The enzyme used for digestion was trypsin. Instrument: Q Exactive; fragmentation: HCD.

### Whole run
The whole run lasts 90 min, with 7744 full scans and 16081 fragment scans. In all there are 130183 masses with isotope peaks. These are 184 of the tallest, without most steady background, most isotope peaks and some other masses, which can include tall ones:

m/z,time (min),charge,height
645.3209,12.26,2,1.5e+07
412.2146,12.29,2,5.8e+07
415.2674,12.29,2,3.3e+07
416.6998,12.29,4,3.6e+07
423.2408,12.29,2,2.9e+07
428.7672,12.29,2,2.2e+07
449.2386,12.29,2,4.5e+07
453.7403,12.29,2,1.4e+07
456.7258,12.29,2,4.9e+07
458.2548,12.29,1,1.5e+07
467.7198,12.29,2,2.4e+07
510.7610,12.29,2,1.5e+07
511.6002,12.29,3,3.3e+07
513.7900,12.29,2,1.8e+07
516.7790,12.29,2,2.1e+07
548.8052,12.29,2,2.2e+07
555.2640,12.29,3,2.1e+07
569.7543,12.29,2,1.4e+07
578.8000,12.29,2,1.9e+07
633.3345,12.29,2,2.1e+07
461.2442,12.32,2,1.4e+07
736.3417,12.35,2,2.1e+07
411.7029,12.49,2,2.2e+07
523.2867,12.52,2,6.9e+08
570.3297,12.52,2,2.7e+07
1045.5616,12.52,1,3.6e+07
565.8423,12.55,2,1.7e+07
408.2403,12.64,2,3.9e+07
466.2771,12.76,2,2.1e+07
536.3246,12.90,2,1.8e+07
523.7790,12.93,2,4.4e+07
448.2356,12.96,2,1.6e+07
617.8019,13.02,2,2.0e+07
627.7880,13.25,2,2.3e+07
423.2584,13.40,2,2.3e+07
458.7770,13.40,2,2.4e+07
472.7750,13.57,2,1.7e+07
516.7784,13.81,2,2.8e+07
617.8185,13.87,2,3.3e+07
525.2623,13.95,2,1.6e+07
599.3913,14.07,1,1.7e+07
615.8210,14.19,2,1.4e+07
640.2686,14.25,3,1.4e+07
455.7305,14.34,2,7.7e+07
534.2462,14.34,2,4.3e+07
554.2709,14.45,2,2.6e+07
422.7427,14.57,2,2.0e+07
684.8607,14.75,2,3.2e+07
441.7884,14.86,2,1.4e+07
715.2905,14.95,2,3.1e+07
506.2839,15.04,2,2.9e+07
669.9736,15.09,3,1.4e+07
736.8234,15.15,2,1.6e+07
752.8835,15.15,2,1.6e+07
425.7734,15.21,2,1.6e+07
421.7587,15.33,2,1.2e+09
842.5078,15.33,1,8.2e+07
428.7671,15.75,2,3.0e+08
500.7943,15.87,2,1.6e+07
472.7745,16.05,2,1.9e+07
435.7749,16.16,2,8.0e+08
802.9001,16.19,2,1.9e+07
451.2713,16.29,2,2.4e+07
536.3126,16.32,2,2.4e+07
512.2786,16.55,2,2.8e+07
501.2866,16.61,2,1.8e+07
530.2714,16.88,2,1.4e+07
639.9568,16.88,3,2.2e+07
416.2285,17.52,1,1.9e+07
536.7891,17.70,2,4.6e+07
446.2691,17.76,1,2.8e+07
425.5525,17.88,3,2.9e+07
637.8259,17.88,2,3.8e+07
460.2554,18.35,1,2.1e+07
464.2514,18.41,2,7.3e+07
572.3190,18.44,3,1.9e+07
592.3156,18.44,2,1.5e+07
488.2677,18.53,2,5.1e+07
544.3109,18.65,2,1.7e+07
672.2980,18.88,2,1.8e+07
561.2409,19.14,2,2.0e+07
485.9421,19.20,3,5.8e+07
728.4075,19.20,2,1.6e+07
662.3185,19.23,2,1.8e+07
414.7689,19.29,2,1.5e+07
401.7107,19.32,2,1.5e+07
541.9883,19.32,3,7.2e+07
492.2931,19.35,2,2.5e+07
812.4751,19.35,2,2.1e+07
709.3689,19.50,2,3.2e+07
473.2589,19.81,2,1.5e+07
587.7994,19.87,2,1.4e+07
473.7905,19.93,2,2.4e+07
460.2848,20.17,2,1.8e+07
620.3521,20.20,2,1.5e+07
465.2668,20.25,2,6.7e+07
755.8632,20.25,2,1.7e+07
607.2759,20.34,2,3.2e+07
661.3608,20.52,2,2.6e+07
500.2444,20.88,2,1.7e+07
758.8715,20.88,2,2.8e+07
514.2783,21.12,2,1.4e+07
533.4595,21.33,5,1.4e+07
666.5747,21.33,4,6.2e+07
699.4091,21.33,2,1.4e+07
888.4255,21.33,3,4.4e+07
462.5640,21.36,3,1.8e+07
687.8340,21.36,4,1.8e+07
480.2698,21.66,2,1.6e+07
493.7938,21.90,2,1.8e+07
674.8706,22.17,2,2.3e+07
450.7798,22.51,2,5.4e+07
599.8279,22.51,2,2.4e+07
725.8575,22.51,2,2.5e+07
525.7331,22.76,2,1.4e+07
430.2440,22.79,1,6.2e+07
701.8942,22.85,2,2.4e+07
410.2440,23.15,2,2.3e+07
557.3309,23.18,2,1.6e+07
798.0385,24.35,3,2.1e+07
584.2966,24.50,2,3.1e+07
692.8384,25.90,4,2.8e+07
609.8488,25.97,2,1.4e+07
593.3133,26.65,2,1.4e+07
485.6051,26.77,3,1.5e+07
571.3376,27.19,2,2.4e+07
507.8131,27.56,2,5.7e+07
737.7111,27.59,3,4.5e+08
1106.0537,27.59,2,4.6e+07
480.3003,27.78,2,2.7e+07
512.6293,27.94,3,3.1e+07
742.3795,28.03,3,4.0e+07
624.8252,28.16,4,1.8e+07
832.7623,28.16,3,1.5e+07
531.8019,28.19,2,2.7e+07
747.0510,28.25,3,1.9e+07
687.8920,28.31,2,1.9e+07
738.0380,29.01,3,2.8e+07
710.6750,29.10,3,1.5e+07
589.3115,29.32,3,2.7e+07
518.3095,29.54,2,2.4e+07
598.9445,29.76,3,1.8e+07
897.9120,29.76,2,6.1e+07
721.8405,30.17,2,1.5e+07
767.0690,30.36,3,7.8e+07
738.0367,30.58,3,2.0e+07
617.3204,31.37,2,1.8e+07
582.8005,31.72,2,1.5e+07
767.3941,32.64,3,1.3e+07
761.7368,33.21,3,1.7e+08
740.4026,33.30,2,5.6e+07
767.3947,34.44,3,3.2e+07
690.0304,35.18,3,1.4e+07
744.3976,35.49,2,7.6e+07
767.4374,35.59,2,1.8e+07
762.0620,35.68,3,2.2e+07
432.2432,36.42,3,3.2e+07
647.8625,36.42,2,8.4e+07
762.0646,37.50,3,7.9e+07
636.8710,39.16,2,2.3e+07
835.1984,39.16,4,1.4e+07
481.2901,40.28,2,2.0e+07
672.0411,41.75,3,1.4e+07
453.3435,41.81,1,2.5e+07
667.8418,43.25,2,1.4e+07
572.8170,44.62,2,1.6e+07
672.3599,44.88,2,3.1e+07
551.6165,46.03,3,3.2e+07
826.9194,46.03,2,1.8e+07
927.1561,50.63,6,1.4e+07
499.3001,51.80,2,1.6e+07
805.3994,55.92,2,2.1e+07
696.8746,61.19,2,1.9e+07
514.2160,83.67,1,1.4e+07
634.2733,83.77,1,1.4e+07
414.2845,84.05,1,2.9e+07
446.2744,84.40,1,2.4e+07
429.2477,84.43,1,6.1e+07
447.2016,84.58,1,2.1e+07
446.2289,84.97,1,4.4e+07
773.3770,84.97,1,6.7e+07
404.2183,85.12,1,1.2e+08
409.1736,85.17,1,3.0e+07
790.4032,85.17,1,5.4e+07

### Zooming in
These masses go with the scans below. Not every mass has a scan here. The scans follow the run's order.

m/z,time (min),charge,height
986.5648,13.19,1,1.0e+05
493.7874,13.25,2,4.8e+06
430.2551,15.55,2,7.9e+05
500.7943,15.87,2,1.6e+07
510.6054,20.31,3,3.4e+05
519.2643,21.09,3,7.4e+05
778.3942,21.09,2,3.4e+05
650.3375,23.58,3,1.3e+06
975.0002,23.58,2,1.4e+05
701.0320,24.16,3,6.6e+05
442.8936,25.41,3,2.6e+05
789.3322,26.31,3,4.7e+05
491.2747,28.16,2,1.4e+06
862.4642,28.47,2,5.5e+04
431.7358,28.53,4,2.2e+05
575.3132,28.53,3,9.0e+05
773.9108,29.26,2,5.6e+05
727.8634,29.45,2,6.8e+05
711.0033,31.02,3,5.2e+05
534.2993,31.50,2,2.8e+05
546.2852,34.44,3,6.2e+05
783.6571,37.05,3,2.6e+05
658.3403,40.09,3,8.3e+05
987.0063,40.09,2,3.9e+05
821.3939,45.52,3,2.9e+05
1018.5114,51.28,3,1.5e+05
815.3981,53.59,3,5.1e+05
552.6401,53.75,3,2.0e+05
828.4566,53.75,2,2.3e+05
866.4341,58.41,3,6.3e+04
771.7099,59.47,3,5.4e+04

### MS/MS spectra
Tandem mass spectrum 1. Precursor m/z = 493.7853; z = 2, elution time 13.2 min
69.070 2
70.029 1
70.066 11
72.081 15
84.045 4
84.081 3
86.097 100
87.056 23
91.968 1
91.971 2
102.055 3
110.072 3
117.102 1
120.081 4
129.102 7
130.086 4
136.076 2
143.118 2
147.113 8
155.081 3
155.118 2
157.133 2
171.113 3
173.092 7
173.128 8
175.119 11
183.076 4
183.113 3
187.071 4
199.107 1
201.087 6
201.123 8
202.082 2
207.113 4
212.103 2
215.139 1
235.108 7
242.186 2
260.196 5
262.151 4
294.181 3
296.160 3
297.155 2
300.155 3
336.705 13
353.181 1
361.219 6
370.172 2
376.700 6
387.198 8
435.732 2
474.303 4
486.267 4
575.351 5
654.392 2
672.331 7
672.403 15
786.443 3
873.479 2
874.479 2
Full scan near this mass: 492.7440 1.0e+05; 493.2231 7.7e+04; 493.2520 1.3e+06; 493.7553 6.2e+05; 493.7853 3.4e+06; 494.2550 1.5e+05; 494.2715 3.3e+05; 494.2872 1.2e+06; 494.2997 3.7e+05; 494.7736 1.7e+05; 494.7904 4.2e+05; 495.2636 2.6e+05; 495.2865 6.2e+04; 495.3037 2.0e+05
Suggested sequence: ISNPTIVSR [99%]
Peak assignments: 175.119: y1, 262.151: y2, 361.219: y3, 474.303: y4, 575.351: y5, 672.403: y6, 336.705: y6++, 786.443: y7, 873.479: y8, 201.123: b2, 654.392: y6-H2O, 183.113: b2-H2O, 297.155: b3-H2O, 173.128: a2, 171.113: int(PT-CO), 199.107: int(PT), 202.082: int(SN), 212.103: int(NP), 215.139: int(TI), 70.066: imm(P), 72.081: imm(V), 86.097: imm(L/I), 87.056: imm(N)

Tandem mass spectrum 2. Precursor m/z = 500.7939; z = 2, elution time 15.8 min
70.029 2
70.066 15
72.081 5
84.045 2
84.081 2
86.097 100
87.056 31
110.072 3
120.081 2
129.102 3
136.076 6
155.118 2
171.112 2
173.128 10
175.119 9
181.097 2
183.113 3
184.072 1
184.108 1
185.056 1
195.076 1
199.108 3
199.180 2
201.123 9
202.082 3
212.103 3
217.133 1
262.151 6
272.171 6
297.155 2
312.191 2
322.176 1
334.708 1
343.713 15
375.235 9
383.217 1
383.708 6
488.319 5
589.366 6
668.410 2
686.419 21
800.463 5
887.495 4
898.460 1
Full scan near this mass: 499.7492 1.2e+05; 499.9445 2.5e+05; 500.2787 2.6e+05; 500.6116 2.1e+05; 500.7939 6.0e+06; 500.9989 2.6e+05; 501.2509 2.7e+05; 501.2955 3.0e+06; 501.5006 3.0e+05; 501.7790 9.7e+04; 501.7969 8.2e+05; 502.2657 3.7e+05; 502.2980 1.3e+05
Suggested sequence: unassigned

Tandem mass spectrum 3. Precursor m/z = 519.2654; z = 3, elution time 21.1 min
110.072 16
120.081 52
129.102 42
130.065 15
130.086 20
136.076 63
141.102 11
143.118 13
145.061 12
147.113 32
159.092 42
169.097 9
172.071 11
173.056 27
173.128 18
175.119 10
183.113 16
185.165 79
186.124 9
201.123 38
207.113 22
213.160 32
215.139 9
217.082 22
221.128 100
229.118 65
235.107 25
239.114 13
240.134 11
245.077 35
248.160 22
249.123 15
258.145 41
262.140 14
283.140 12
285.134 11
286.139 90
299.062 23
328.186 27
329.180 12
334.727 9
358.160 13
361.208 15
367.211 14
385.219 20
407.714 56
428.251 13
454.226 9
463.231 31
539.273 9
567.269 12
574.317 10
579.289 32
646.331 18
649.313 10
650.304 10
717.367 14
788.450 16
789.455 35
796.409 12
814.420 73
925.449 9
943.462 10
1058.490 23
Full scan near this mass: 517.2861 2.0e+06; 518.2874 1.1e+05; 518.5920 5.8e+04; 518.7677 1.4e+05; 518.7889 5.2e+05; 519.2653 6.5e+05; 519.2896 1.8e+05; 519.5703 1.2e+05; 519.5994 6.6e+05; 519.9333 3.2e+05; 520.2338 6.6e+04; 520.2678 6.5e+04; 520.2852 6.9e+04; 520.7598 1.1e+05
Suggested sequence: DGLVLDEPANFHTK [99%]
Peak assignments: 147.113: y1, 248.160: y2, 385.219: y3, 646.331: y5, 717.367: y6, 814.420: y7, 407.714: y7++, 943.462: y8, 1058.490: y9, 173.056: b2, 286.139: b3, 129.102: y1-H2O, 130.086: y1-NH3, 367.211: y3-H2O, 796.409: y7-H2O, 925.449: y8-H2O, 463.231: y8-H2O++, 145.061: a2, 258.145: a3, 283.140: int(PAN), 328.186: int(VLD), 358.160: int(LDE), 567.269: int(PANFH), 110.072: imm(H), 120.081: imm(F)

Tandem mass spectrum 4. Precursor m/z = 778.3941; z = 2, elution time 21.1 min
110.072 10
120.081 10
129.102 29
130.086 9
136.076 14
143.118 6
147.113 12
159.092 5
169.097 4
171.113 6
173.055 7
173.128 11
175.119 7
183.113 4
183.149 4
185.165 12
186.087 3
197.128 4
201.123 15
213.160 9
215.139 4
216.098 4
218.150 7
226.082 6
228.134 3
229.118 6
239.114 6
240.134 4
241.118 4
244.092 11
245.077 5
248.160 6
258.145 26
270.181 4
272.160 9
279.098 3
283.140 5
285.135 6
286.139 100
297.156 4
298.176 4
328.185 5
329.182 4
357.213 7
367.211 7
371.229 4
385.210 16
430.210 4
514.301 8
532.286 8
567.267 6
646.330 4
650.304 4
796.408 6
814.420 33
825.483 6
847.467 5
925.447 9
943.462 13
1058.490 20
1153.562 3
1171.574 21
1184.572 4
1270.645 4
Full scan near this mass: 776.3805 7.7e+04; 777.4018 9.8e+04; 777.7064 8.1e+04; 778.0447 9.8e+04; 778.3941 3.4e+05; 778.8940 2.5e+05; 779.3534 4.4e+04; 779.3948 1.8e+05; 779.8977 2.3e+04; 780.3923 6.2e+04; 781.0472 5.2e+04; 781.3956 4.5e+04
Same neutral mass as scan 3, in a different charge state and at about the same time. The peaks in common include scan 3's b2, b3, y1, y2, y5, y7, y8 and y9.
Suggested sequence: DGLVLDEPANFHTK [99%]
Peak assignments: 147.113: y1, 248.160: y2, 532.286: y4, 646.330: y5, 814.420: y7, 943.462: y8, 1058.490: y9, 1270.645: y11, 173.055: b2, 286.139: b3, 385.210: b4, 129.102: y1-H2O, 130.086: y1-NH3, 367.211: y3-H2O, 796.408: y7-H2O, 925.447: y8-H2O, 1153.562: b11-H2O, 258.145: a3, 357.213: a4, 143.118: int(GL-CO), 169.097: int(PA), 171.113: int(GL), 185.165: int(LV-CO), 186.087: int(AN), 201.123: int(LD-CO), 213.160: int(LV), 229.118: int(LD), 239.114: int(HT), 245.077: int(DE), 270.181: int(GLV), 283.140: int(PAN), 285.135: int(FH), 328.185: int(VLD), 430.210: int(PANF), 567.267: int(PANFH), 110.072: imm(H), 120.081: imm(F)

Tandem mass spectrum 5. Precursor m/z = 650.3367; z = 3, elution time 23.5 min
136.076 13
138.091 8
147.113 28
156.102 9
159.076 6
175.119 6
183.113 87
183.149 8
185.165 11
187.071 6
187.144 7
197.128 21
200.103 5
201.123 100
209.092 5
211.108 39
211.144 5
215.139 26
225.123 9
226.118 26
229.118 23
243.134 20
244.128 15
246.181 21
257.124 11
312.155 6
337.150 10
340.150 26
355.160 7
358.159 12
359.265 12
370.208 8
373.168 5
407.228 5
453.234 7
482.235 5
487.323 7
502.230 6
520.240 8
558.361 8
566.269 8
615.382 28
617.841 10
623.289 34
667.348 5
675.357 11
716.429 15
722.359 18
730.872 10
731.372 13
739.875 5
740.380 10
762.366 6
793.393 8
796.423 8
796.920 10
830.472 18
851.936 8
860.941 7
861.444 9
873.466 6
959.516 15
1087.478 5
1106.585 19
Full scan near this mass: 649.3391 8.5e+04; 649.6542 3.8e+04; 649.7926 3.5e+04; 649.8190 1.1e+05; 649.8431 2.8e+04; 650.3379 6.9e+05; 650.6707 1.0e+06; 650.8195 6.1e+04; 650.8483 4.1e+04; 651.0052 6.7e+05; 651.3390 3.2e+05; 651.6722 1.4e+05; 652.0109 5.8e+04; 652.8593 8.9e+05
Suggested sequence: EVELEDKFENTGAQLVK [99%]
Peak assignments: 147.113: y1, 246.181: y2, 359.265: y3, 487.323: y4, 558.361: y5, 615.382: y6, 716.429: y7, 830.472: y8, 959.516: y9, 1106.585: y10, 617.841: y11++, 675.357: y12++, 739.875: y13++, 796.423: y14++, 860.941: y15++, 229.118: b2, 358.159: b3, 407.228: y8-NH3++, 730.872: y13-H2O++, 851.936: y15-H2O++, 211.108: b2-H2O, 340.150: b3-H2O, 453.234: b4-H2O, 201.123: a2, 159.076: int(TG), 200.103: int(AQ), 215.139: int(EL-CO), 225.123: int(EL-H2O), 243.134: int(EL), 244.128: int(DK), 257.124: int(GAQ), 355.160: int(EDK-H2O), 370.208: int(GAQL), 373.168: int(EDK), 520.240: int(EDKF), 731.372: y13-H2O++ M+1, 796.920: y14++ M+1, 861.444: y15++ M+1

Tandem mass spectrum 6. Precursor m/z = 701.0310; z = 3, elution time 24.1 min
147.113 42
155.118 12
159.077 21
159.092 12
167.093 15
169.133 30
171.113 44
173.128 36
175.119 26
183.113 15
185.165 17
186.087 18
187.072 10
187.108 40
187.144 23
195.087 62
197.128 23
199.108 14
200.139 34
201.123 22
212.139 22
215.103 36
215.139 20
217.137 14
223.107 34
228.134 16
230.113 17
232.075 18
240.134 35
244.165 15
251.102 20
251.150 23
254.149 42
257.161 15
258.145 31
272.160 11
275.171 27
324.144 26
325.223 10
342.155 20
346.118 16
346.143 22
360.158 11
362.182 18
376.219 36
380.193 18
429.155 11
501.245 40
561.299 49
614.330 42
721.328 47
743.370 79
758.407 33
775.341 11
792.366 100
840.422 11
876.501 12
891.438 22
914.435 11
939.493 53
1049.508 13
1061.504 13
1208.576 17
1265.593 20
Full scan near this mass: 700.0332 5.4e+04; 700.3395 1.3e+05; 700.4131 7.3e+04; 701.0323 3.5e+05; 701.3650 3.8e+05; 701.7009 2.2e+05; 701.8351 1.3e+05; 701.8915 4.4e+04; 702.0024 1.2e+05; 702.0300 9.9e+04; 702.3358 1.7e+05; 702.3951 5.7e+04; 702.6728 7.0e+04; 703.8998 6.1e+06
Suggested sequence: SYIHLEPVIGTVAC[Carbamidomethyl]GQTQK [99%]
Peak assignments: 147.113: y1, 275.171: y2, 376.219: y3, 561.299: y5, 721.328: y6, 792.366: y7, 891.438: y8, 1049.508: y10, 251.102: b2, 501.245: b4, 614.330: b5, 743.370: b6, 840.422: b7, 939.493: b8, 257.161: y2-H2O, 258.145: y2-NH3, 775.341: y7-NH3, 223.107: a2, 254.149: int(IGT-H2O), 272.160: int(IGT), 346.118: int(C[Carbamidomethyl]GQ), 362.182: int(HLE-H2O), 380.193: int(HLE)
Looks chimeric with: HGFFATYEAFGR, 2+, precursor 701.83. Ions: 175.119: y1, 195.087: b2, 342.155: b3, 914.435: y8, 1061.504: y9, 1208.576: y10, 1265.593: y11

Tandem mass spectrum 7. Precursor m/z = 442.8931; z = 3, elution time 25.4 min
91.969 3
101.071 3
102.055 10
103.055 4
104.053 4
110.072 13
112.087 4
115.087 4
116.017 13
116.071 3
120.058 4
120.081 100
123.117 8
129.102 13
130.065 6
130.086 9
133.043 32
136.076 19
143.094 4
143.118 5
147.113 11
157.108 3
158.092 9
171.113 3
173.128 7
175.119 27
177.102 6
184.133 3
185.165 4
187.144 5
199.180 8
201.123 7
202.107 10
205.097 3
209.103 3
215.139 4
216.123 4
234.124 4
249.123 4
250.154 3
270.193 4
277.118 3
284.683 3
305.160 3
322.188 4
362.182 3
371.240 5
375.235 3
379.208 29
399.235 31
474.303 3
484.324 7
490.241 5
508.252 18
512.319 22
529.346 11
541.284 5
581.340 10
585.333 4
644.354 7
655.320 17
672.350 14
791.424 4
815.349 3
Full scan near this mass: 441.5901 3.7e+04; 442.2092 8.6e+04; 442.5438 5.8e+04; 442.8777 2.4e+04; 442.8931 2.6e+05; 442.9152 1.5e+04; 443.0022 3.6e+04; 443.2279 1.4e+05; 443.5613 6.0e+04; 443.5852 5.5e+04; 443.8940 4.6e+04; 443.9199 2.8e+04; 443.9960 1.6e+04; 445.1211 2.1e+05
Suggested sequence: RIELC[Carbamidomethyl]FEGFR [98%]
Peak assignments: 175.119: y1, 322.188: y2, 379.208: y3, 508.252: y4, 655.320: y5, 815.349: y6, 270.193: b2, 399.235: b3, 512.319: b4, 672.350: b5, 157.108: y1-H2O, 158.092: y1-NH3, 305.160: y2-NH3, 362.182: y3-NH3, 490.241: y4-H2O, 371.240: a3, 484.324: a4, 644.354: a5, 177.102: int(GF-CO), 205.097: int(GF), 249.123: int(FE-CO), 277.118: int(FE), 102.055: imm(E), 112.087: imm(R-NH3), 120.081: imm(F), 133.043: imm(C(cam))

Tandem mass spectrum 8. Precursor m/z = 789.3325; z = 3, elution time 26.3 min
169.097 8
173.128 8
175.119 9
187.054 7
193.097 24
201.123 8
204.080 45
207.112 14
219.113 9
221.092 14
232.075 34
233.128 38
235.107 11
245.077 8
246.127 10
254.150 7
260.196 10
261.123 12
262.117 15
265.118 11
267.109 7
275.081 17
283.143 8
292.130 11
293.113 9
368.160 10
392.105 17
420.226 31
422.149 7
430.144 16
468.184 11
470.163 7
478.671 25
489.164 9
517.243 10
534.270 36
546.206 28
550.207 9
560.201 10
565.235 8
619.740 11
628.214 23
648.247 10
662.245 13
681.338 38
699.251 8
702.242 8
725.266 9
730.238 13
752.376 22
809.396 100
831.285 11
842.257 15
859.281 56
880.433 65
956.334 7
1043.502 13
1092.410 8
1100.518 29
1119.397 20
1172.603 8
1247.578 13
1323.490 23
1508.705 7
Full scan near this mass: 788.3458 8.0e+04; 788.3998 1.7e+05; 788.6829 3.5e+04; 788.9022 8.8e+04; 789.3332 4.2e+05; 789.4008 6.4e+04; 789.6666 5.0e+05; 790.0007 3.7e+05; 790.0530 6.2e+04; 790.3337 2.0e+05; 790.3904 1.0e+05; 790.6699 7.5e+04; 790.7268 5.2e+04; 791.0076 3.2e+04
Suggested sequence: C[Carbamidomethyl]AC[Carbamidomethyl]SNHEPYFGYAGAFNC[Carbamidomethyl]LK [99%]
Peak assignments: 260.196: y2, 420.226: y3, 534.270: y4, 681.338: y5, 752.376: y6, 809.396: y7, 880.433: y8, 1043.502: y9, 1100.518: y10, 1247.578: y11, 232.075: b2, 392.105: b3, 730.238: b6, 859.281: b7, 430.144: b7++, 956.334: b8, 478.671: b8++, 1119.397: b9, 560.201: b9++, 1323.490: b11, 662.245: b11++, 517.243: y4-NH3, 842.257: b7-NH3, 204.080: a2, 702.242: a6, 831.285: a7, 193.097: int(GY-CO), 207.112: int(YA-CO), 219.113: int(AF), 221.092: int(GY), 233.128: int(PY-CO), 235.107: int(YA), 261.123: int(PY), 262.117: int(FN), 267.109: int(HE), 275.081: int(NC[Carbamidomethyl]), 292.130: int(GYA), 368.160: int(YFG), 422.149: int(FNC[Carbamidomethyl]), 468.184: int(SNHE)

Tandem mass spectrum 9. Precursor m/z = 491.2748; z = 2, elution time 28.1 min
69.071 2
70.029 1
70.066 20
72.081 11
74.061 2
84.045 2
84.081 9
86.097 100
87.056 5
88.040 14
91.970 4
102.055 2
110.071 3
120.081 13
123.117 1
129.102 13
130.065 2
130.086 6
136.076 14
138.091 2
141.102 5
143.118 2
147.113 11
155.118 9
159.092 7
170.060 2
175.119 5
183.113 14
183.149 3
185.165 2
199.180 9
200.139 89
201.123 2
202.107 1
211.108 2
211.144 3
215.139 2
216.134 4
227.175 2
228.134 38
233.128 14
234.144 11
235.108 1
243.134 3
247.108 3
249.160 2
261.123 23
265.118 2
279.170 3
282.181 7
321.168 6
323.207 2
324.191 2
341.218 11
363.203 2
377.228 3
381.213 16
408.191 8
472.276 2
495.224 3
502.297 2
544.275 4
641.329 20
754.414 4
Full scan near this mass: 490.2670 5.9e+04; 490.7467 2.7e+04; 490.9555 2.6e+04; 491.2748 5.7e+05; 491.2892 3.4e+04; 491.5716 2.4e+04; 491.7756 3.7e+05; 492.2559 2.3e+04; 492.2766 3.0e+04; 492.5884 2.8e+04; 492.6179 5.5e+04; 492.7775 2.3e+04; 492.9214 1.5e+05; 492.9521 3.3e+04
Suggested sequence: NLIPYFSK [90%]
Peak assignments: 147.113: y1, 234.144: y2, 381.213: y3, 544.275: y4, 641.329: y5, 321.168: y5++, 754.414: y6, 228.134: b2, 341.218: b3, 129.102: y1-H2O, 130.086: y1-NH3, 216.134: y2-H2O, 363.203: y3-H2O, 211.108: b2-NH3, 323.207: b3-H2O, 324.191: b3-NH3, 87.056: a1, 200.139: a2, 183.149: int(IP-CO), 199.180: int(LI-CO), 211.144: int(IP), 227.175: int(LI), 233.128: int(PY-CO), 235.108: int(FS), 261.123: int(PY), 408.191: int(PYF), 495.224: int(PYFS), 70.066: imm(P), 84.081: imm(K-NH3), 86.097: imm(L/I), 120.081: imm(F), 136.076: imm(Y)

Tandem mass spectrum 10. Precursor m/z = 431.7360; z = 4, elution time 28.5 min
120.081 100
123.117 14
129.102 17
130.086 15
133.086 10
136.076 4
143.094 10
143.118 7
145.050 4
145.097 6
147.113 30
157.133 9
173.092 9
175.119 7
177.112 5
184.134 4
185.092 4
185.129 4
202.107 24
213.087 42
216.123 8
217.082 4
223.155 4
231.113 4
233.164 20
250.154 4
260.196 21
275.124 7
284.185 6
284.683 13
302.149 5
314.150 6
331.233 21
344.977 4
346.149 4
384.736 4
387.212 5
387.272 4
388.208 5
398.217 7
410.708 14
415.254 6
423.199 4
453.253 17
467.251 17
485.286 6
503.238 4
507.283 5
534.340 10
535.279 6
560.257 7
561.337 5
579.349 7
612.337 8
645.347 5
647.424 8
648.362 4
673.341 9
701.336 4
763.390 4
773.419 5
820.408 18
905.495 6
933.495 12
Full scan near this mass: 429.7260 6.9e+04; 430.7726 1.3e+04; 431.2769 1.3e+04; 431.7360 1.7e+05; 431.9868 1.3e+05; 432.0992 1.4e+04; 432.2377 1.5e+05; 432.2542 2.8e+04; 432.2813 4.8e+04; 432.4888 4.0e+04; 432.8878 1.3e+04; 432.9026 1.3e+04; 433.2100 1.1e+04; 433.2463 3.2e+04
Suggested sequence: FIHHIDGLPDFTALK [99%]
Peak assignments: 147.113: y1, 260.196: y2, 331.233: y3, 579.349: y5, 398.217: b3, 535.279: b4, 648.362: b5, 763.390: b6, 820.408: b7, 410.708: b7++, 933.495: b8, 467.251: b8++, 129.102: y1-H2O, 130.086: y1-NH3, 415.254: y4-NH3, 561.337: y5-H2O, 773.419: y7-H2O, 387.212: y7-H2O++, 233.164: a2, 507.283: a4, 905.495: a8, 145.097: int(TA-CO), 157.133: int(AL-CO), 173.092: int(TA), 185.092: int(PD-CO), 185.129: int(AL), 213.087: int(PD), 275.124: int(HH), 388.208: int(IHH), 423.199: int(HIDG), 503.238: int(HHID), 120.081: imm(F)

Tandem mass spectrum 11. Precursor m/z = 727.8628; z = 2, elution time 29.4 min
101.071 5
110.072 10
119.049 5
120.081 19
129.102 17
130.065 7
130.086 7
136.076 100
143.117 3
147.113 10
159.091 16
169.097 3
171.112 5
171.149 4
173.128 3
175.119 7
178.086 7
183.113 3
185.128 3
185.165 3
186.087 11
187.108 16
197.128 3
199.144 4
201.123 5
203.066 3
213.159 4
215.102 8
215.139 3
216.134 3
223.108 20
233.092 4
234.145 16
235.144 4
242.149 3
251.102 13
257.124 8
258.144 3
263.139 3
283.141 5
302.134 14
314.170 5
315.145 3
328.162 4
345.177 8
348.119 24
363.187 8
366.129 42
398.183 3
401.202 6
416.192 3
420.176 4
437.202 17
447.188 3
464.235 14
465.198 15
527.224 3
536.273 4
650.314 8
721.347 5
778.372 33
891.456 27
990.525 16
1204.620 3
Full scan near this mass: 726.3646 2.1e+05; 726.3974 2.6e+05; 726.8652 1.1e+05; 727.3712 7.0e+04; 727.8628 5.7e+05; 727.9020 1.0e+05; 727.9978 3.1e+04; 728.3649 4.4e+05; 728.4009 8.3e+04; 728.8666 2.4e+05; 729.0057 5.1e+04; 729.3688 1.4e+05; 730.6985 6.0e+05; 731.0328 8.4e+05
Suggested sequence: YSDVVLGAWTESK [99%]
Peak assignments: 147.113: y1, 234.145: y2, 363.187: y3, 464.235: y4, 650.314: y5, 721.347: y6, 778.372: y7, 891.456: y8, 990.525: y9, 1204.620: y11, 251.102: b2, 366.129: b3, 465.198: b4, 129.102: y1-H2O, 130.086: y1-NH3, 216.134: y2-H2O, 345.177: y3-H2O, 233.092: b2-H2O, 348.119: b3-H2O, 447.188: b4-H2O, 223.108: a2, 437.202: a4, 143.117: int(LG-CO), 171.112: int(LG), 171.149: int(VV-CO), 185.165: int(VL-CO), 187.108: int(DV-CO), 199.144: int(VV), 203.066: int(SD), 213.159: int(VL), 215.102: int(DV), 242.149: int(LGA), 302.134: int(SDV), 314.170: int(DVV), 315.145: int(GAW), 401.202: int(SDVV), 416.192: int(GAWT), 136.076: imm(Y), 159.091: imm(W)

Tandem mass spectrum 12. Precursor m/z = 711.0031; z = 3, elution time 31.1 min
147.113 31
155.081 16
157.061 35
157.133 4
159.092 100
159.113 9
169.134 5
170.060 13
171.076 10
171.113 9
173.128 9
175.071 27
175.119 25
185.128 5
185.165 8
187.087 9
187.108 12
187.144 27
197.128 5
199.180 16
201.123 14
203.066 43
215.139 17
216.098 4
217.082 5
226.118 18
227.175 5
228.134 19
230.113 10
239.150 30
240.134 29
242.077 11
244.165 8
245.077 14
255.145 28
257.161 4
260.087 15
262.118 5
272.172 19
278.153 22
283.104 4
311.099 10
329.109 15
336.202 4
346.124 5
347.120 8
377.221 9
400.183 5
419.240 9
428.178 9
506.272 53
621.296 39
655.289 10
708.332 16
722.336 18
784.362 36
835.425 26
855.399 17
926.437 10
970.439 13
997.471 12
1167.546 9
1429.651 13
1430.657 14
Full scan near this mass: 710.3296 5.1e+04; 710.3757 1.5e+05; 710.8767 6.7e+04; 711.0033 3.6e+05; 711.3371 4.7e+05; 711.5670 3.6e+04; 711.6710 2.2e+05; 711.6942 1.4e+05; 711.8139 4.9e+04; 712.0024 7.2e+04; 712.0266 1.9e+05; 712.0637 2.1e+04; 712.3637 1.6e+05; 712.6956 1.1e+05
Suggested sequence: SDGSVQKPGFSAWYN[Deamidated]SFPR [99%]
Peak assignments: 175.119: y1, 272.172: y2, 419.240: y3, 506.272: y4, 621.296: y5, 784.362: y6, 970.439: y7, 1429.651: y12, 203.066: b2, 260.087: b3, 347.120: b4, 255.145: y2-NH3, 242.077: b3-H2O, 329.109: b4-H2O, 428.178: b5-H2O, 175.071: a2, 155.081: int(PG), 159.113: int(SV-CO), 187.108: int(SV), 228.134: int(VQ), 257.161: int(QK), 159.092: imm(W), 1430.657: y12 M+1

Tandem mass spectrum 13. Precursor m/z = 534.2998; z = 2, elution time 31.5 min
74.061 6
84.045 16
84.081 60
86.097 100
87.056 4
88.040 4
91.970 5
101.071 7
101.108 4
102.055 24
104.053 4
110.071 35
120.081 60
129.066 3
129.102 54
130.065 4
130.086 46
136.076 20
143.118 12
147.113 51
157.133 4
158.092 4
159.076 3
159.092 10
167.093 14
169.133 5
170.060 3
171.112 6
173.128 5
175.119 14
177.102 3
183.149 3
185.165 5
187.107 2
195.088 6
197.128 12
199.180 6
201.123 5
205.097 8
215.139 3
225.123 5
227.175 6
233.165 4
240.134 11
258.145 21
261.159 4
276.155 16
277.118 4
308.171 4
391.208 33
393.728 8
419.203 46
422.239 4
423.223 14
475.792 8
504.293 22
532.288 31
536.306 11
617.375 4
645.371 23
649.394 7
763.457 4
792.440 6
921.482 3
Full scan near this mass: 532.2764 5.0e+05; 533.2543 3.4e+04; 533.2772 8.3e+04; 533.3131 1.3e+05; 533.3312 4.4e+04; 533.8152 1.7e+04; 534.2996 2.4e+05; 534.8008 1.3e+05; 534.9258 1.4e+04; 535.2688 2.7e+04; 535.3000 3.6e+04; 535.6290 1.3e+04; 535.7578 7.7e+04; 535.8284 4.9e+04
Suggested sequence: [Gln->pyro-Glu]-QLGHILFEK [99%]
Peak assignments: 147.113: y1, 276.155: y2, 423.223: y3, 536.306: y4, 649.394: y5, 393.728: y6++, 422.239: y7++, 225.123: b2, 419.203: b4, 532.288: b5, 645.371: b6, 792.440: b7, 921.482: b8, 129.102: y1-H2O, 130.086: y1-NH3, 258.145: y2-H2O, 84.045: a1, 197.128: a2, 391.208: a4, 504.293: a5, 617.375: a6, 143.118: int(LG-CO), 167.093: int(GH-CO), 171.112: int(LG), 195.088: int(GH), 199.180: int(IL-CO), 227.175: int(IL), 233.165: int(LF-CO), 261.159: int(LF), 277.118: int(FE), 308.171: int(LGH), 84.081: imm(K-NH3), 86.097: imm(L/I), 101.071: imm(Q), 101.108: imm(K), 102.055: imm(E), 110.071: imm(H), 120.081: imm(F)

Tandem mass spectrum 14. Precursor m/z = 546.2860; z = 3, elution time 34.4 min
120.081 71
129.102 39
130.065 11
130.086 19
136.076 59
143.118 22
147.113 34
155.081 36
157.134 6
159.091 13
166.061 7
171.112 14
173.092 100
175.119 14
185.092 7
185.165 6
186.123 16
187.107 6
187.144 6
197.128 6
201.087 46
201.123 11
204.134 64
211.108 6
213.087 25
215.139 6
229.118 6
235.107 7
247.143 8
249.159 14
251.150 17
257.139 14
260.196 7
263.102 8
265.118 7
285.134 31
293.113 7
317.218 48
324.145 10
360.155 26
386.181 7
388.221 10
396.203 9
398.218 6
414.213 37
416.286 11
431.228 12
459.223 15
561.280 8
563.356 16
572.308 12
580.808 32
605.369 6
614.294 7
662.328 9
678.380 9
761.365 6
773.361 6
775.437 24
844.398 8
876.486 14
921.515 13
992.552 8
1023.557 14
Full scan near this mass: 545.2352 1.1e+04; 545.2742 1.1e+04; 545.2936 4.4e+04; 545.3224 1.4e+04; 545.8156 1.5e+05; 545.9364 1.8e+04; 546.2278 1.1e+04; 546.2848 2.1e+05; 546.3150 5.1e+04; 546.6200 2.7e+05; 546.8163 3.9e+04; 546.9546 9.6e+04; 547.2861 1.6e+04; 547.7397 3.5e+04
Suggested sequence: AEYIHFTPDFVLGK [99%]
Peak assignments: 147.113: y1, 204.134: y2, 317.218: y3, 416.286: y4, 563.356: y5, 678.380: y6, 775.437: y7, 388.221: y7++, 876.486: y8, 1023.557: y9, 580.808: y10++, 201.087: b2, 614.294: b5, 761.365: b6, 129.102: y1-H2O, 130.086: y1-NH3, 186.123: y2-H2O, 187.107: y2-NH3, 459.223: b4-H2O, 844.398: b7-H2O, 173.092: a2, 143.118: int(LG-CO), 171.112: int(LG), 185.092: int(PD-CO), 213.087: int(PD), 235.107: int(DF-CO), 247.143: int(FV), 251.150: int(IH), 257.139: int(HF-CO), 263.102: int(DF), 265.118: int(EY-CO), 285.134: int(HF), 293.113: int(EY), 360.155: int(PDF), 386.181: int(HFT), 398.218: int(IHF), 414.213: int(YIH), 561.280: int(YIHF), 572.308: int(PDFVL), 120.081: imm(F), 136.076: imm(Y)

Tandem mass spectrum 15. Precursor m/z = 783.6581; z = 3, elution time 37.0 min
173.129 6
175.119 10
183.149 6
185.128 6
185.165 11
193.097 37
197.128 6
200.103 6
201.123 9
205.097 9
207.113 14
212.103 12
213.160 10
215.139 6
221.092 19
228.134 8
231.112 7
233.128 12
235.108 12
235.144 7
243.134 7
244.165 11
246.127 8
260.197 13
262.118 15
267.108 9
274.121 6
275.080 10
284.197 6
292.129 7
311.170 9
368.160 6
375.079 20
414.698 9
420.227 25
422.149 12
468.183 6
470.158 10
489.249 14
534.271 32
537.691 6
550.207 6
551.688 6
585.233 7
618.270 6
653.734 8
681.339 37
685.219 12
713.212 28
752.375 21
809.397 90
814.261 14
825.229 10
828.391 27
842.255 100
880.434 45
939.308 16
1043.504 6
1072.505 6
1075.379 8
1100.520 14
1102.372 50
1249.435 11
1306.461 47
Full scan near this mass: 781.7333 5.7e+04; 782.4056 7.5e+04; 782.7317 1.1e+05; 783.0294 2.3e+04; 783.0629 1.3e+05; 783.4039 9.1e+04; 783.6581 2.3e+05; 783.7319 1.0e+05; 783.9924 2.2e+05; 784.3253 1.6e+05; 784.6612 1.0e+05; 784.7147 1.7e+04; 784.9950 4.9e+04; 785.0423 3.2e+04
Compared with scan 8, the neutral mass is about 17.02 Da lighter. Recurring here: that scan's y3, y4, y5, y6, y7, y8, y9 and y10. Shifted by that mass, divided by the ion's charge: scan 8's b3 to 375.079, b6 to 713.212, b7 to 842.255, b8 to 939.308, b8++ to 470.158.
Suggested sequence: C[Pyro-carbamidomethyl]AC[Carbamidomethyl]SNHEPYFGYAGAFNC[Carbamidomethyl]LK [75%]
Peak assignments: 260.197: y2, 420.227: y3, 534.271: y4, 681.339: y5, 752.375: y6, 809.397: y7, 880.434: y8, 1043.504: y9, 1100.520: y10, 375.079: b3, 713.212: b6, 842.255: b7, 939.308: b8, 470.158: b8++, 1102.372: b9, 551.688: b9++, 1249.435: b10, 1306.461: b11, 653.734: b11++, 825.229: b7-NH3, 685.219: a6, 814.261: a7, 193.097: int(GY-CO), 200.103: int(AGA), 205.097: int(FG), 207.113: int(YA-CO), 221.092: int(GY), 235.108: int(YA), 246.127: int(C[Carbamidomethyl]L-CO), 262.118: int(FN), 267.108: int(HE), 274.121: int(C[Carbamidomethyl]L), 275.080: int(NC[Carbamidomethyl]), 292.129: int(GYA), 368.160: int(YFG), 422.149: int(FNC[Carbamidomethyl]), 468.183: int(SNHE)

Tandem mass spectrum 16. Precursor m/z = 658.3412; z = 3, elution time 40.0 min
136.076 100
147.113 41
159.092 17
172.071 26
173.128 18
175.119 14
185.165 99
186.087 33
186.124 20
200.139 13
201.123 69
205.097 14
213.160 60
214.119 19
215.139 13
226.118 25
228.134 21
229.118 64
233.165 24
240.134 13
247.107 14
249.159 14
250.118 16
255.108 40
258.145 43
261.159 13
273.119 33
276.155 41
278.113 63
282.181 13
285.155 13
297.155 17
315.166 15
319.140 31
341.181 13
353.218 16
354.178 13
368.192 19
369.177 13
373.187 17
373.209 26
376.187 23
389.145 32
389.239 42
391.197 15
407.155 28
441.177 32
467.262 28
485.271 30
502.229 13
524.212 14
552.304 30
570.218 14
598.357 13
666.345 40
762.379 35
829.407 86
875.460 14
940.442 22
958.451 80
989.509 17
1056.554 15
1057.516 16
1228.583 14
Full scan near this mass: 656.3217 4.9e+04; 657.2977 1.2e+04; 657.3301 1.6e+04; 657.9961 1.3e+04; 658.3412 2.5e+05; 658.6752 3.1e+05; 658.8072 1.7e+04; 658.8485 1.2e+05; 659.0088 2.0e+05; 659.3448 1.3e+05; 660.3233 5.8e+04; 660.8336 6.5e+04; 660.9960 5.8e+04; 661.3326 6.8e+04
Suggested sequence: IVANSIFGNVEYNYLEK [99%]
Peak assignments: 147.113: y1, 276.155: y2, 389.239: y3, 552.304: y4, 666.345: y5, 829.407: y6, 958.451: y7, 1057.516: y8, 1228.583: y10, 213.160: b2, 485.271: b5, 598.357: b6, 258.145: y2-H2O, 940.442: y7-H2O, 467.262: b5-H2O, 185.165: a2, 172.071: int(GN), 173.128: int(SI-CO), 186.087: int(AN), 186.124: int(NV-CO), 201.123: int(SI), 205.097: int(FG), 214.119: int(NV), 229.118: int(VE), 233.165: int(IF-CO), 250.118: int(YN-CO), 255.108: int(ANS-H2O), 261.159: int(IF), 273.119: int(ANS), 278.113: int(YN), 285.155: int(VAN), 297.155: int(NSI-H2O), 315.166: int(NSI), 319.140: int(FGN), 389.145: int(EYN-H2O), 391.197: int(NYL), 407.155: int(EYN), 441.177: int(YNY), 570.218: int(EYNY), 136.076: imm(Y)

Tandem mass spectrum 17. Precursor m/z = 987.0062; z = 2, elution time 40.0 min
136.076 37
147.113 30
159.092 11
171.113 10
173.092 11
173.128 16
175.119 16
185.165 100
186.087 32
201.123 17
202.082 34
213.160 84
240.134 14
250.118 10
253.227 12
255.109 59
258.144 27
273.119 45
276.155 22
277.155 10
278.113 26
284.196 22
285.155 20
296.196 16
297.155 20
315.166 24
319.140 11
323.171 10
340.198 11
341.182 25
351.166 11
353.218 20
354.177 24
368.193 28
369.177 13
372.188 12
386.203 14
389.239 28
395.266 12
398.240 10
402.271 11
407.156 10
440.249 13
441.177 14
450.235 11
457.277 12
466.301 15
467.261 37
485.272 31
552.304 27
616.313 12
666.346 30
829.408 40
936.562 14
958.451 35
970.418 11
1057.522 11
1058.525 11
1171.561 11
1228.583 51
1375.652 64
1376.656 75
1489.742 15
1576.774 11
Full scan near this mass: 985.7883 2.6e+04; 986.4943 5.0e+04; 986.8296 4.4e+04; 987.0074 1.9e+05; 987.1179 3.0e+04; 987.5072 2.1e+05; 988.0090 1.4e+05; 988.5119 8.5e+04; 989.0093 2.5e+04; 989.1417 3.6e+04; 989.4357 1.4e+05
Same neutral mass as scan 16, at another charge and at about the same time. Recurring here: scan 16's y2, y3, y4, y5, y6, y7, y8 and y10.
Suggested sequence: IVANSIFGNVEYNYLEK [99%]
Peak assignments: 147.113: y1, 276.155: y2, 389.239: y3, 552.304: y4, 666.346: y5, 829.408: y6, 958.451: y7, 1057.522: y8, 1171.561: y9, 1228.583: y10, 1375.652: y11, 213.160: b2, 284.196: b3, 398.240: b4, 485.272: b5, 258.144: y2-H2O, 467.261: b5-H2O, 185.165: a2, 457.277: a5, 171.113: int(VA), 173.128: int(SI-CO), 186.087: int(AN), 201.123: int(SI), 202.082: int(NS), 250.118: int(YN-CO), 255.109: int(ANS-H2O), 273.119: int(ANS), 277.155: int(YL), 278.113: int(YN), 285.155: int(VAN), 297.155: int(NSI-H2O), 315.166: int(NSI), 319.140: int(FGN), 372.188: int(VANS), 386.203: int(ANSI), 407.156: int(EYN), 441.177: int(YNY), 136.076: imm(Y), 1058.525: y8 M+1, 1376.656: y11 M+1

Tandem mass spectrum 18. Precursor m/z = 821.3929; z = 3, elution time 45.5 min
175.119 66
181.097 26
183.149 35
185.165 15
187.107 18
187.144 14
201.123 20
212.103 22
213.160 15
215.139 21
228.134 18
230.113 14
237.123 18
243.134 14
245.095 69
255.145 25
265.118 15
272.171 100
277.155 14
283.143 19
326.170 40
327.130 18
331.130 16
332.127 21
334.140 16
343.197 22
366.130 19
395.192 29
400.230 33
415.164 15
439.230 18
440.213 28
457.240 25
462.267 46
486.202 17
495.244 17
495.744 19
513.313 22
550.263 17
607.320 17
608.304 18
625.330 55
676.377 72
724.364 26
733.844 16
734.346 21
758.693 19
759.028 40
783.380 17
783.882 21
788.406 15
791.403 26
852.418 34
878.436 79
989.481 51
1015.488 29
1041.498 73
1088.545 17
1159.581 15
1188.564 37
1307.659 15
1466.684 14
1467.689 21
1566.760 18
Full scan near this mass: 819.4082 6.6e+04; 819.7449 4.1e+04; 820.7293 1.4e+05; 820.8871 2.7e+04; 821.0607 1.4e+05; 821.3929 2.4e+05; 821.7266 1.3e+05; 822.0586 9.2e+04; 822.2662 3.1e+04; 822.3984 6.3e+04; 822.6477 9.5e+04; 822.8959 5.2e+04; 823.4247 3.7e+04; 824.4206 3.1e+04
Suggested sequence: SVPM[Oxidation]STYLVC[Carbamidomethyl]FAVHQFDSVTR with an M+2 precursor [98%]
Peak assignments: 175.119: y1, 462.267: y4, 724.364: y6, 852.418: y7, 989.481: y8, 495.244: y8++, 1088.545: y9, 1159.581: y10, 1466.684: y12, 733.844: y12++, 783.380: y13++, 1015.488: y17++, 758.693: y19+++, 187.107: b2, 332.127: int(PM[Oxidation]S), 495.744: y8++ M+1, 734.346: y12++ M+1, 759.028: y19+++ M+1, 783.882: y13++ M+1, 1467.689: y12 M+1

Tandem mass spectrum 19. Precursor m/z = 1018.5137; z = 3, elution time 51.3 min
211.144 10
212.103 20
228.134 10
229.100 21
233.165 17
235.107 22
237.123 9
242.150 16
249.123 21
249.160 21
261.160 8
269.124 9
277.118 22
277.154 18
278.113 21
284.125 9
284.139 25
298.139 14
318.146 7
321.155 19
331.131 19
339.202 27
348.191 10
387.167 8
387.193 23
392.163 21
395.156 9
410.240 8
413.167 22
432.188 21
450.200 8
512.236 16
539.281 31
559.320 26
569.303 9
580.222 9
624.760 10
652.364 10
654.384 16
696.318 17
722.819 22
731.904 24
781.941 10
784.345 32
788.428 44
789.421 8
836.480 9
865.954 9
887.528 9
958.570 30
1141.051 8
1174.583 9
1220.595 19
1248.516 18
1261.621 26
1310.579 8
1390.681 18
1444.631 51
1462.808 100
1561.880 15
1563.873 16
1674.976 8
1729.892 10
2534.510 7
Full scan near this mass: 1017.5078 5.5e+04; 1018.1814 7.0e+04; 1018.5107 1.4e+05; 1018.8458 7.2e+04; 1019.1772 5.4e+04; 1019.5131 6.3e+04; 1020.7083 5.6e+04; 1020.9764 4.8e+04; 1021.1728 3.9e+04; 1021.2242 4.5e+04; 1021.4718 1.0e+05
Suggested sequence: YGGATYW[Oxidation]DTEAFIVPMYLAVTKPSVTR with an M+1 precursor [90%]
Peak assignments: 559.320: y5, 887.528: y8, 958.570: y9, 1462.808: y13, 731.904: y13++, 1561.880: y14, 1674.976: y15, 278.113: b3, 450.200: b5, 432.188: b5-H2O, 348.191: int(YLA), 392.163: int(PMY)

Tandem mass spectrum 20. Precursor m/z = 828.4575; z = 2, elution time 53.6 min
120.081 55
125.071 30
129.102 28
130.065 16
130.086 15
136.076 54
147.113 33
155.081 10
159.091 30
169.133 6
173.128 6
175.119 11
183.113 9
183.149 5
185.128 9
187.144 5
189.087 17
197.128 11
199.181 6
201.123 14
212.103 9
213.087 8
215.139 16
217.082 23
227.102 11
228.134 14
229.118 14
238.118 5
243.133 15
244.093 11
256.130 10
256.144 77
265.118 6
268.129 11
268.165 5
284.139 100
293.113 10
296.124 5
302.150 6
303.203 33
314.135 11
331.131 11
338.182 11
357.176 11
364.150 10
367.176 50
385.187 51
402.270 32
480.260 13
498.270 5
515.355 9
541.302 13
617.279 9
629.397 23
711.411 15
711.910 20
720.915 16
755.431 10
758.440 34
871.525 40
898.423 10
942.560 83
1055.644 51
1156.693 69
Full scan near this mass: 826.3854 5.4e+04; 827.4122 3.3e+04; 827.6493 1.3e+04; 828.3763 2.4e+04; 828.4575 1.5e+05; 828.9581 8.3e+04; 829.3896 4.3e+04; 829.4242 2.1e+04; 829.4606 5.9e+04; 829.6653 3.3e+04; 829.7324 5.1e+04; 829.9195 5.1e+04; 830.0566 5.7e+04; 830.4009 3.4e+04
Suggested sequence: SEPWTLALENIVGVK [99%]
Peak assignments: 147.113: y1, 303.203: y3, 402.270: y4, 515.355: y5, 629.397: y6, 758.440: y7, 871.525: y8, 942.560: y9, 1055.644: y10, 1156.693: y11, 217.082: b2, 314.135: b3, 129.102: y1-H2O, 130.086: y1-NH3, 711.411: y13-H2O++, 296.124: b3-H2O, 189.087: a2, 357.176: int(LEN), 367.176: int(PWT-H2O), 385.187: int(PWT), 498.270: int(PWTL), 159.091: imm(W), 711.910: y13-H2O++ M+1

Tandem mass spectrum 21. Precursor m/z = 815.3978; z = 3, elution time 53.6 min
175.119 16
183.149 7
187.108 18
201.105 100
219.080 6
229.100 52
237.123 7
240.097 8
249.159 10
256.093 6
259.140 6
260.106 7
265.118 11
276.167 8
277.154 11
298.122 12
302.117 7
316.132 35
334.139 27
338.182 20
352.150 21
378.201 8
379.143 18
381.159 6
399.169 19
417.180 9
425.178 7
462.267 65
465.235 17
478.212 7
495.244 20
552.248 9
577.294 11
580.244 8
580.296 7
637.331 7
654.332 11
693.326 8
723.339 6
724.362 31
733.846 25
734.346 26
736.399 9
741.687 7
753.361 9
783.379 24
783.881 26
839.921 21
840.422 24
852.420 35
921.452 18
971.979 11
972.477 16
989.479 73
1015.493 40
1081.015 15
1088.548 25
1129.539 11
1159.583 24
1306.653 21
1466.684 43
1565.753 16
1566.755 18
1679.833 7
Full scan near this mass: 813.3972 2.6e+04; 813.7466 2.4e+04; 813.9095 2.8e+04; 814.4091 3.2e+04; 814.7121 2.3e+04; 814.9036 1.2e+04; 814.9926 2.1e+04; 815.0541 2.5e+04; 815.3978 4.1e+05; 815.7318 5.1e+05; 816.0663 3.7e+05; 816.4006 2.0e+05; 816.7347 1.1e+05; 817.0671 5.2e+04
Suggested sequence: SVPMSTYLVC[Carbamidomethyl]FAVHQFDSVTR [99%]
Peak assignments: 175.119: y1, 276.167: y2, 462.267: y4, 577.294: y5, 724.362: y6, 852.420: y7, 989.479: y8, 495.244: y8++, 1088.548: y9, 1159.583: y10, 580.296: y10++, 1306.653: y11, 1466.684: y12, 733.846: y12++, 1565.753: y13, 783.379: y13++, 839.921: y14++, 921.452: y15++, 971.979: y16++, 1015.493: y17++, 1081.015: y18++, 1129.539: y19++, 753.361: y19+++, 187.108: b2, 259.140: y2-NH3, 201.105: int(PM-CO), 219.080: int(MS), 229.100: int(PM), 237.123: int(TY-CO), 249.159: int(YL-CO), 260.106: int(VC[Carbamidomethyl]), 265.118: int(TY), 277.154: int(YL), 298.122: int(PMS-H2O), 316.132: int(PMS), 334.139: int(STY-H2O), 352.150: int(STY), 378.201: int(TYL), 379.143: int(C[Carbamidomethyl]FA), 417.180: int(PMST), 465.235: int(STYL), 478.212: int(VC[Carbamidomethyl]FA), 580.244: int(PMSTY), 693.326: int(PMSTYL), 734.346: y12++ M+1, 783.881: y13++ M+1, 840.422: y14++ M+1, 972.477: y16++ M+1, 1566.755: y13 M+1

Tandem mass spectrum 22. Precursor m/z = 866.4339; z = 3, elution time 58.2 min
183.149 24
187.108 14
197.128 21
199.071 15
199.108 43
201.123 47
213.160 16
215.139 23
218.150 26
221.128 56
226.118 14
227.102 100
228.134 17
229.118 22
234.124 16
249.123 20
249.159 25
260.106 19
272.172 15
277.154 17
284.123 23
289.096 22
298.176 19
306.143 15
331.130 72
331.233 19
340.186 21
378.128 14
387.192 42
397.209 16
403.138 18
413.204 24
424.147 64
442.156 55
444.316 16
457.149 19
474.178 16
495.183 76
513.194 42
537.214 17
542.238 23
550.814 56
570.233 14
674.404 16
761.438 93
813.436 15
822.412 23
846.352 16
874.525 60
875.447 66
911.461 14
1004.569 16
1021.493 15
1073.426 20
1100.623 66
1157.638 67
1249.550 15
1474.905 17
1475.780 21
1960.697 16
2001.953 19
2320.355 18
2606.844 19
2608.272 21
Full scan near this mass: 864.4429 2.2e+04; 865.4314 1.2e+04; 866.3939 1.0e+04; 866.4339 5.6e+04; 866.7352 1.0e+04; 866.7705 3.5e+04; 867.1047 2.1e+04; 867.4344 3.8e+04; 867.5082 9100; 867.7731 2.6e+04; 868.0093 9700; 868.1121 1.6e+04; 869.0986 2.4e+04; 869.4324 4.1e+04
Suggested sequence: AGC[Carbamidomethyl]NALC[Carbamidomethyl]VYLGNFGPEISETLLAK [99%]
Peak assignments: 218.150: y2, 331.233: y3, 444.316: y4, 674.404: y6, 761.438: y7, 874.525: y8, 1100.623: y10, 550.814: y10++, 1157.638: y11, 1475.780: y14, 289.096: b3, 403.138: b4, 474.178: b5, 846.352: b8, 201.123: y2-NH3, 457.149: b5-NH3, 570.233: b6-NH3, 284.123: int(GPE), 340.186: int(PEI), 397.209: int(GPEI)

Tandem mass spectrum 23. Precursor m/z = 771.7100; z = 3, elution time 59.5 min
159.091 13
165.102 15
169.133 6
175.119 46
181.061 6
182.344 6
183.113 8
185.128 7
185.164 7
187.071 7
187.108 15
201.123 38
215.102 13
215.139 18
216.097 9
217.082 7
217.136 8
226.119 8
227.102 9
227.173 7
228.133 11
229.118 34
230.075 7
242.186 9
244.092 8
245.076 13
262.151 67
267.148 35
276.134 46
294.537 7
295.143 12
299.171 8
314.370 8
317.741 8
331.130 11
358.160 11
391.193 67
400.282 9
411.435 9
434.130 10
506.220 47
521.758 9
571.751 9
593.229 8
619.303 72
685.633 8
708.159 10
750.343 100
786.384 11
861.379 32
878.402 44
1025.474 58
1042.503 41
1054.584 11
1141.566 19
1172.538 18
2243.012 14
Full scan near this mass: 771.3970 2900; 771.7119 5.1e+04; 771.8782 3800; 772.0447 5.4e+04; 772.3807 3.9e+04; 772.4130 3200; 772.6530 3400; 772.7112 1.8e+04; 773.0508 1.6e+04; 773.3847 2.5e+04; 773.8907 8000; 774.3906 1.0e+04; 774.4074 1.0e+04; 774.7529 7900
Suggested sequence: LKDVDNLEDVFFQMLDESR [99%]
Peak assignments: 175.119: y1, 262.151: y2, 391.193: y3, 506.220: y4, 619.303: y5, 750.343: y6, 878.402: y7, 1025.474: y8, 1172.538: y9, 242.186: b2, 1042.503: b9, 521.758: b9++, 1141.566: b10, 861.379: y7-NH3, 187.108: int(DV-CO), 201.123: int(LD-CO), 215.102: int(DV), 217.082: int(ES), 228.133: int(NL), 229.118: int(LD), 230.075: int(DN), 245.076: int(ED), 267.148: int(FF-CO), 276.134: int(FQ), 295.143: int(FF), 358.160: int(LED)

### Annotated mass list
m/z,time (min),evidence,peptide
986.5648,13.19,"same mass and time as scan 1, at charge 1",ISNPTIVSR
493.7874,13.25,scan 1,ISNPTIVSR
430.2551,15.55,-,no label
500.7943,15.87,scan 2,no label
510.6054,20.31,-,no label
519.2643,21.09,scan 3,DGLVLDEPANFHTK
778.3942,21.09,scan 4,DGLVLDEPANFHTK
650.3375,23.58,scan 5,EVELEDKFENTGAQLVK
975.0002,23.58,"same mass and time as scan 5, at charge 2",EVELEDKFENTGAQLVK
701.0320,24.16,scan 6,SYIHLEPVIGTVAC[Carbamidomethyl]GQTQK
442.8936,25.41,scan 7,RIELC[Carbamidomethyl]FEGFR
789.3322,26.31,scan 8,C[Carbamidomethyl]AC[Carbamidomethyl]SNHEPYFGYAGAFNC[Carbamidomethyl]LK
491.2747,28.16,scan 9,NLIPYFSK
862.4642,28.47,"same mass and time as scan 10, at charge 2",FIHHIDGLPDFTALK
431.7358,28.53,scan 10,FIHHIDGLPDFTALK
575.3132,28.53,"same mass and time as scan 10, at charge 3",FIHHIDGLPDFTALK
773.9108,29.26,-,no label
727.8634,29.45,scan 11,YSDVVLGAWTESK
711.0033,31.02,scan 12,SDGSVQKPGFSAWYN[Deamidated]SFPR
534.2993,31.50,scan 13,[Gln->pyro-Glu]-QLGHILFEK
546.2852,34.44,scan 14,AEYIHFTPDFVLGK
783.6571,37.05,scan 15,C[Pyro-carbamidomethyl]AC[Carbamidomethyl]SNHEPYFGYAGAFNC[Carbamidomethyl]LK (uncertain)
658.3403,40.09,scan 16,IVANSIFGNVEYNYLEK
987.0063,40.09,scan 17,IVANSIFGNVEYNYLEK
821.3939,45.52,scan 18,SVPM[Oxidation]STYLVC[Carbamidomethyl]FAVHQFDSVTR with an M+2 precursor
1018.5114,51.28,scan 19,YGGATYW[Oxidation]DTEAFIVPMYLAVTKPSVTR with an M+1 precursor
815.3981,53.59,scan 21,SVPMSTYLVC[Carbamidomethyl]FAVHQFDSVTR
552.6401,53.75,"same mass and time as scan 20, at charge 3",SEPWTLALENIVGVK
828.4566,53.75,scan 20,SEPWTLALENIVGVK
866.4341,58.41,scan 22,AGC[Carbamidomethyl]NALC[Carbamidomethyl]VYLGNFGPEISETLLAK
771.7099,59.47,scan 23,LKDVDNLEDVFFQMLDESR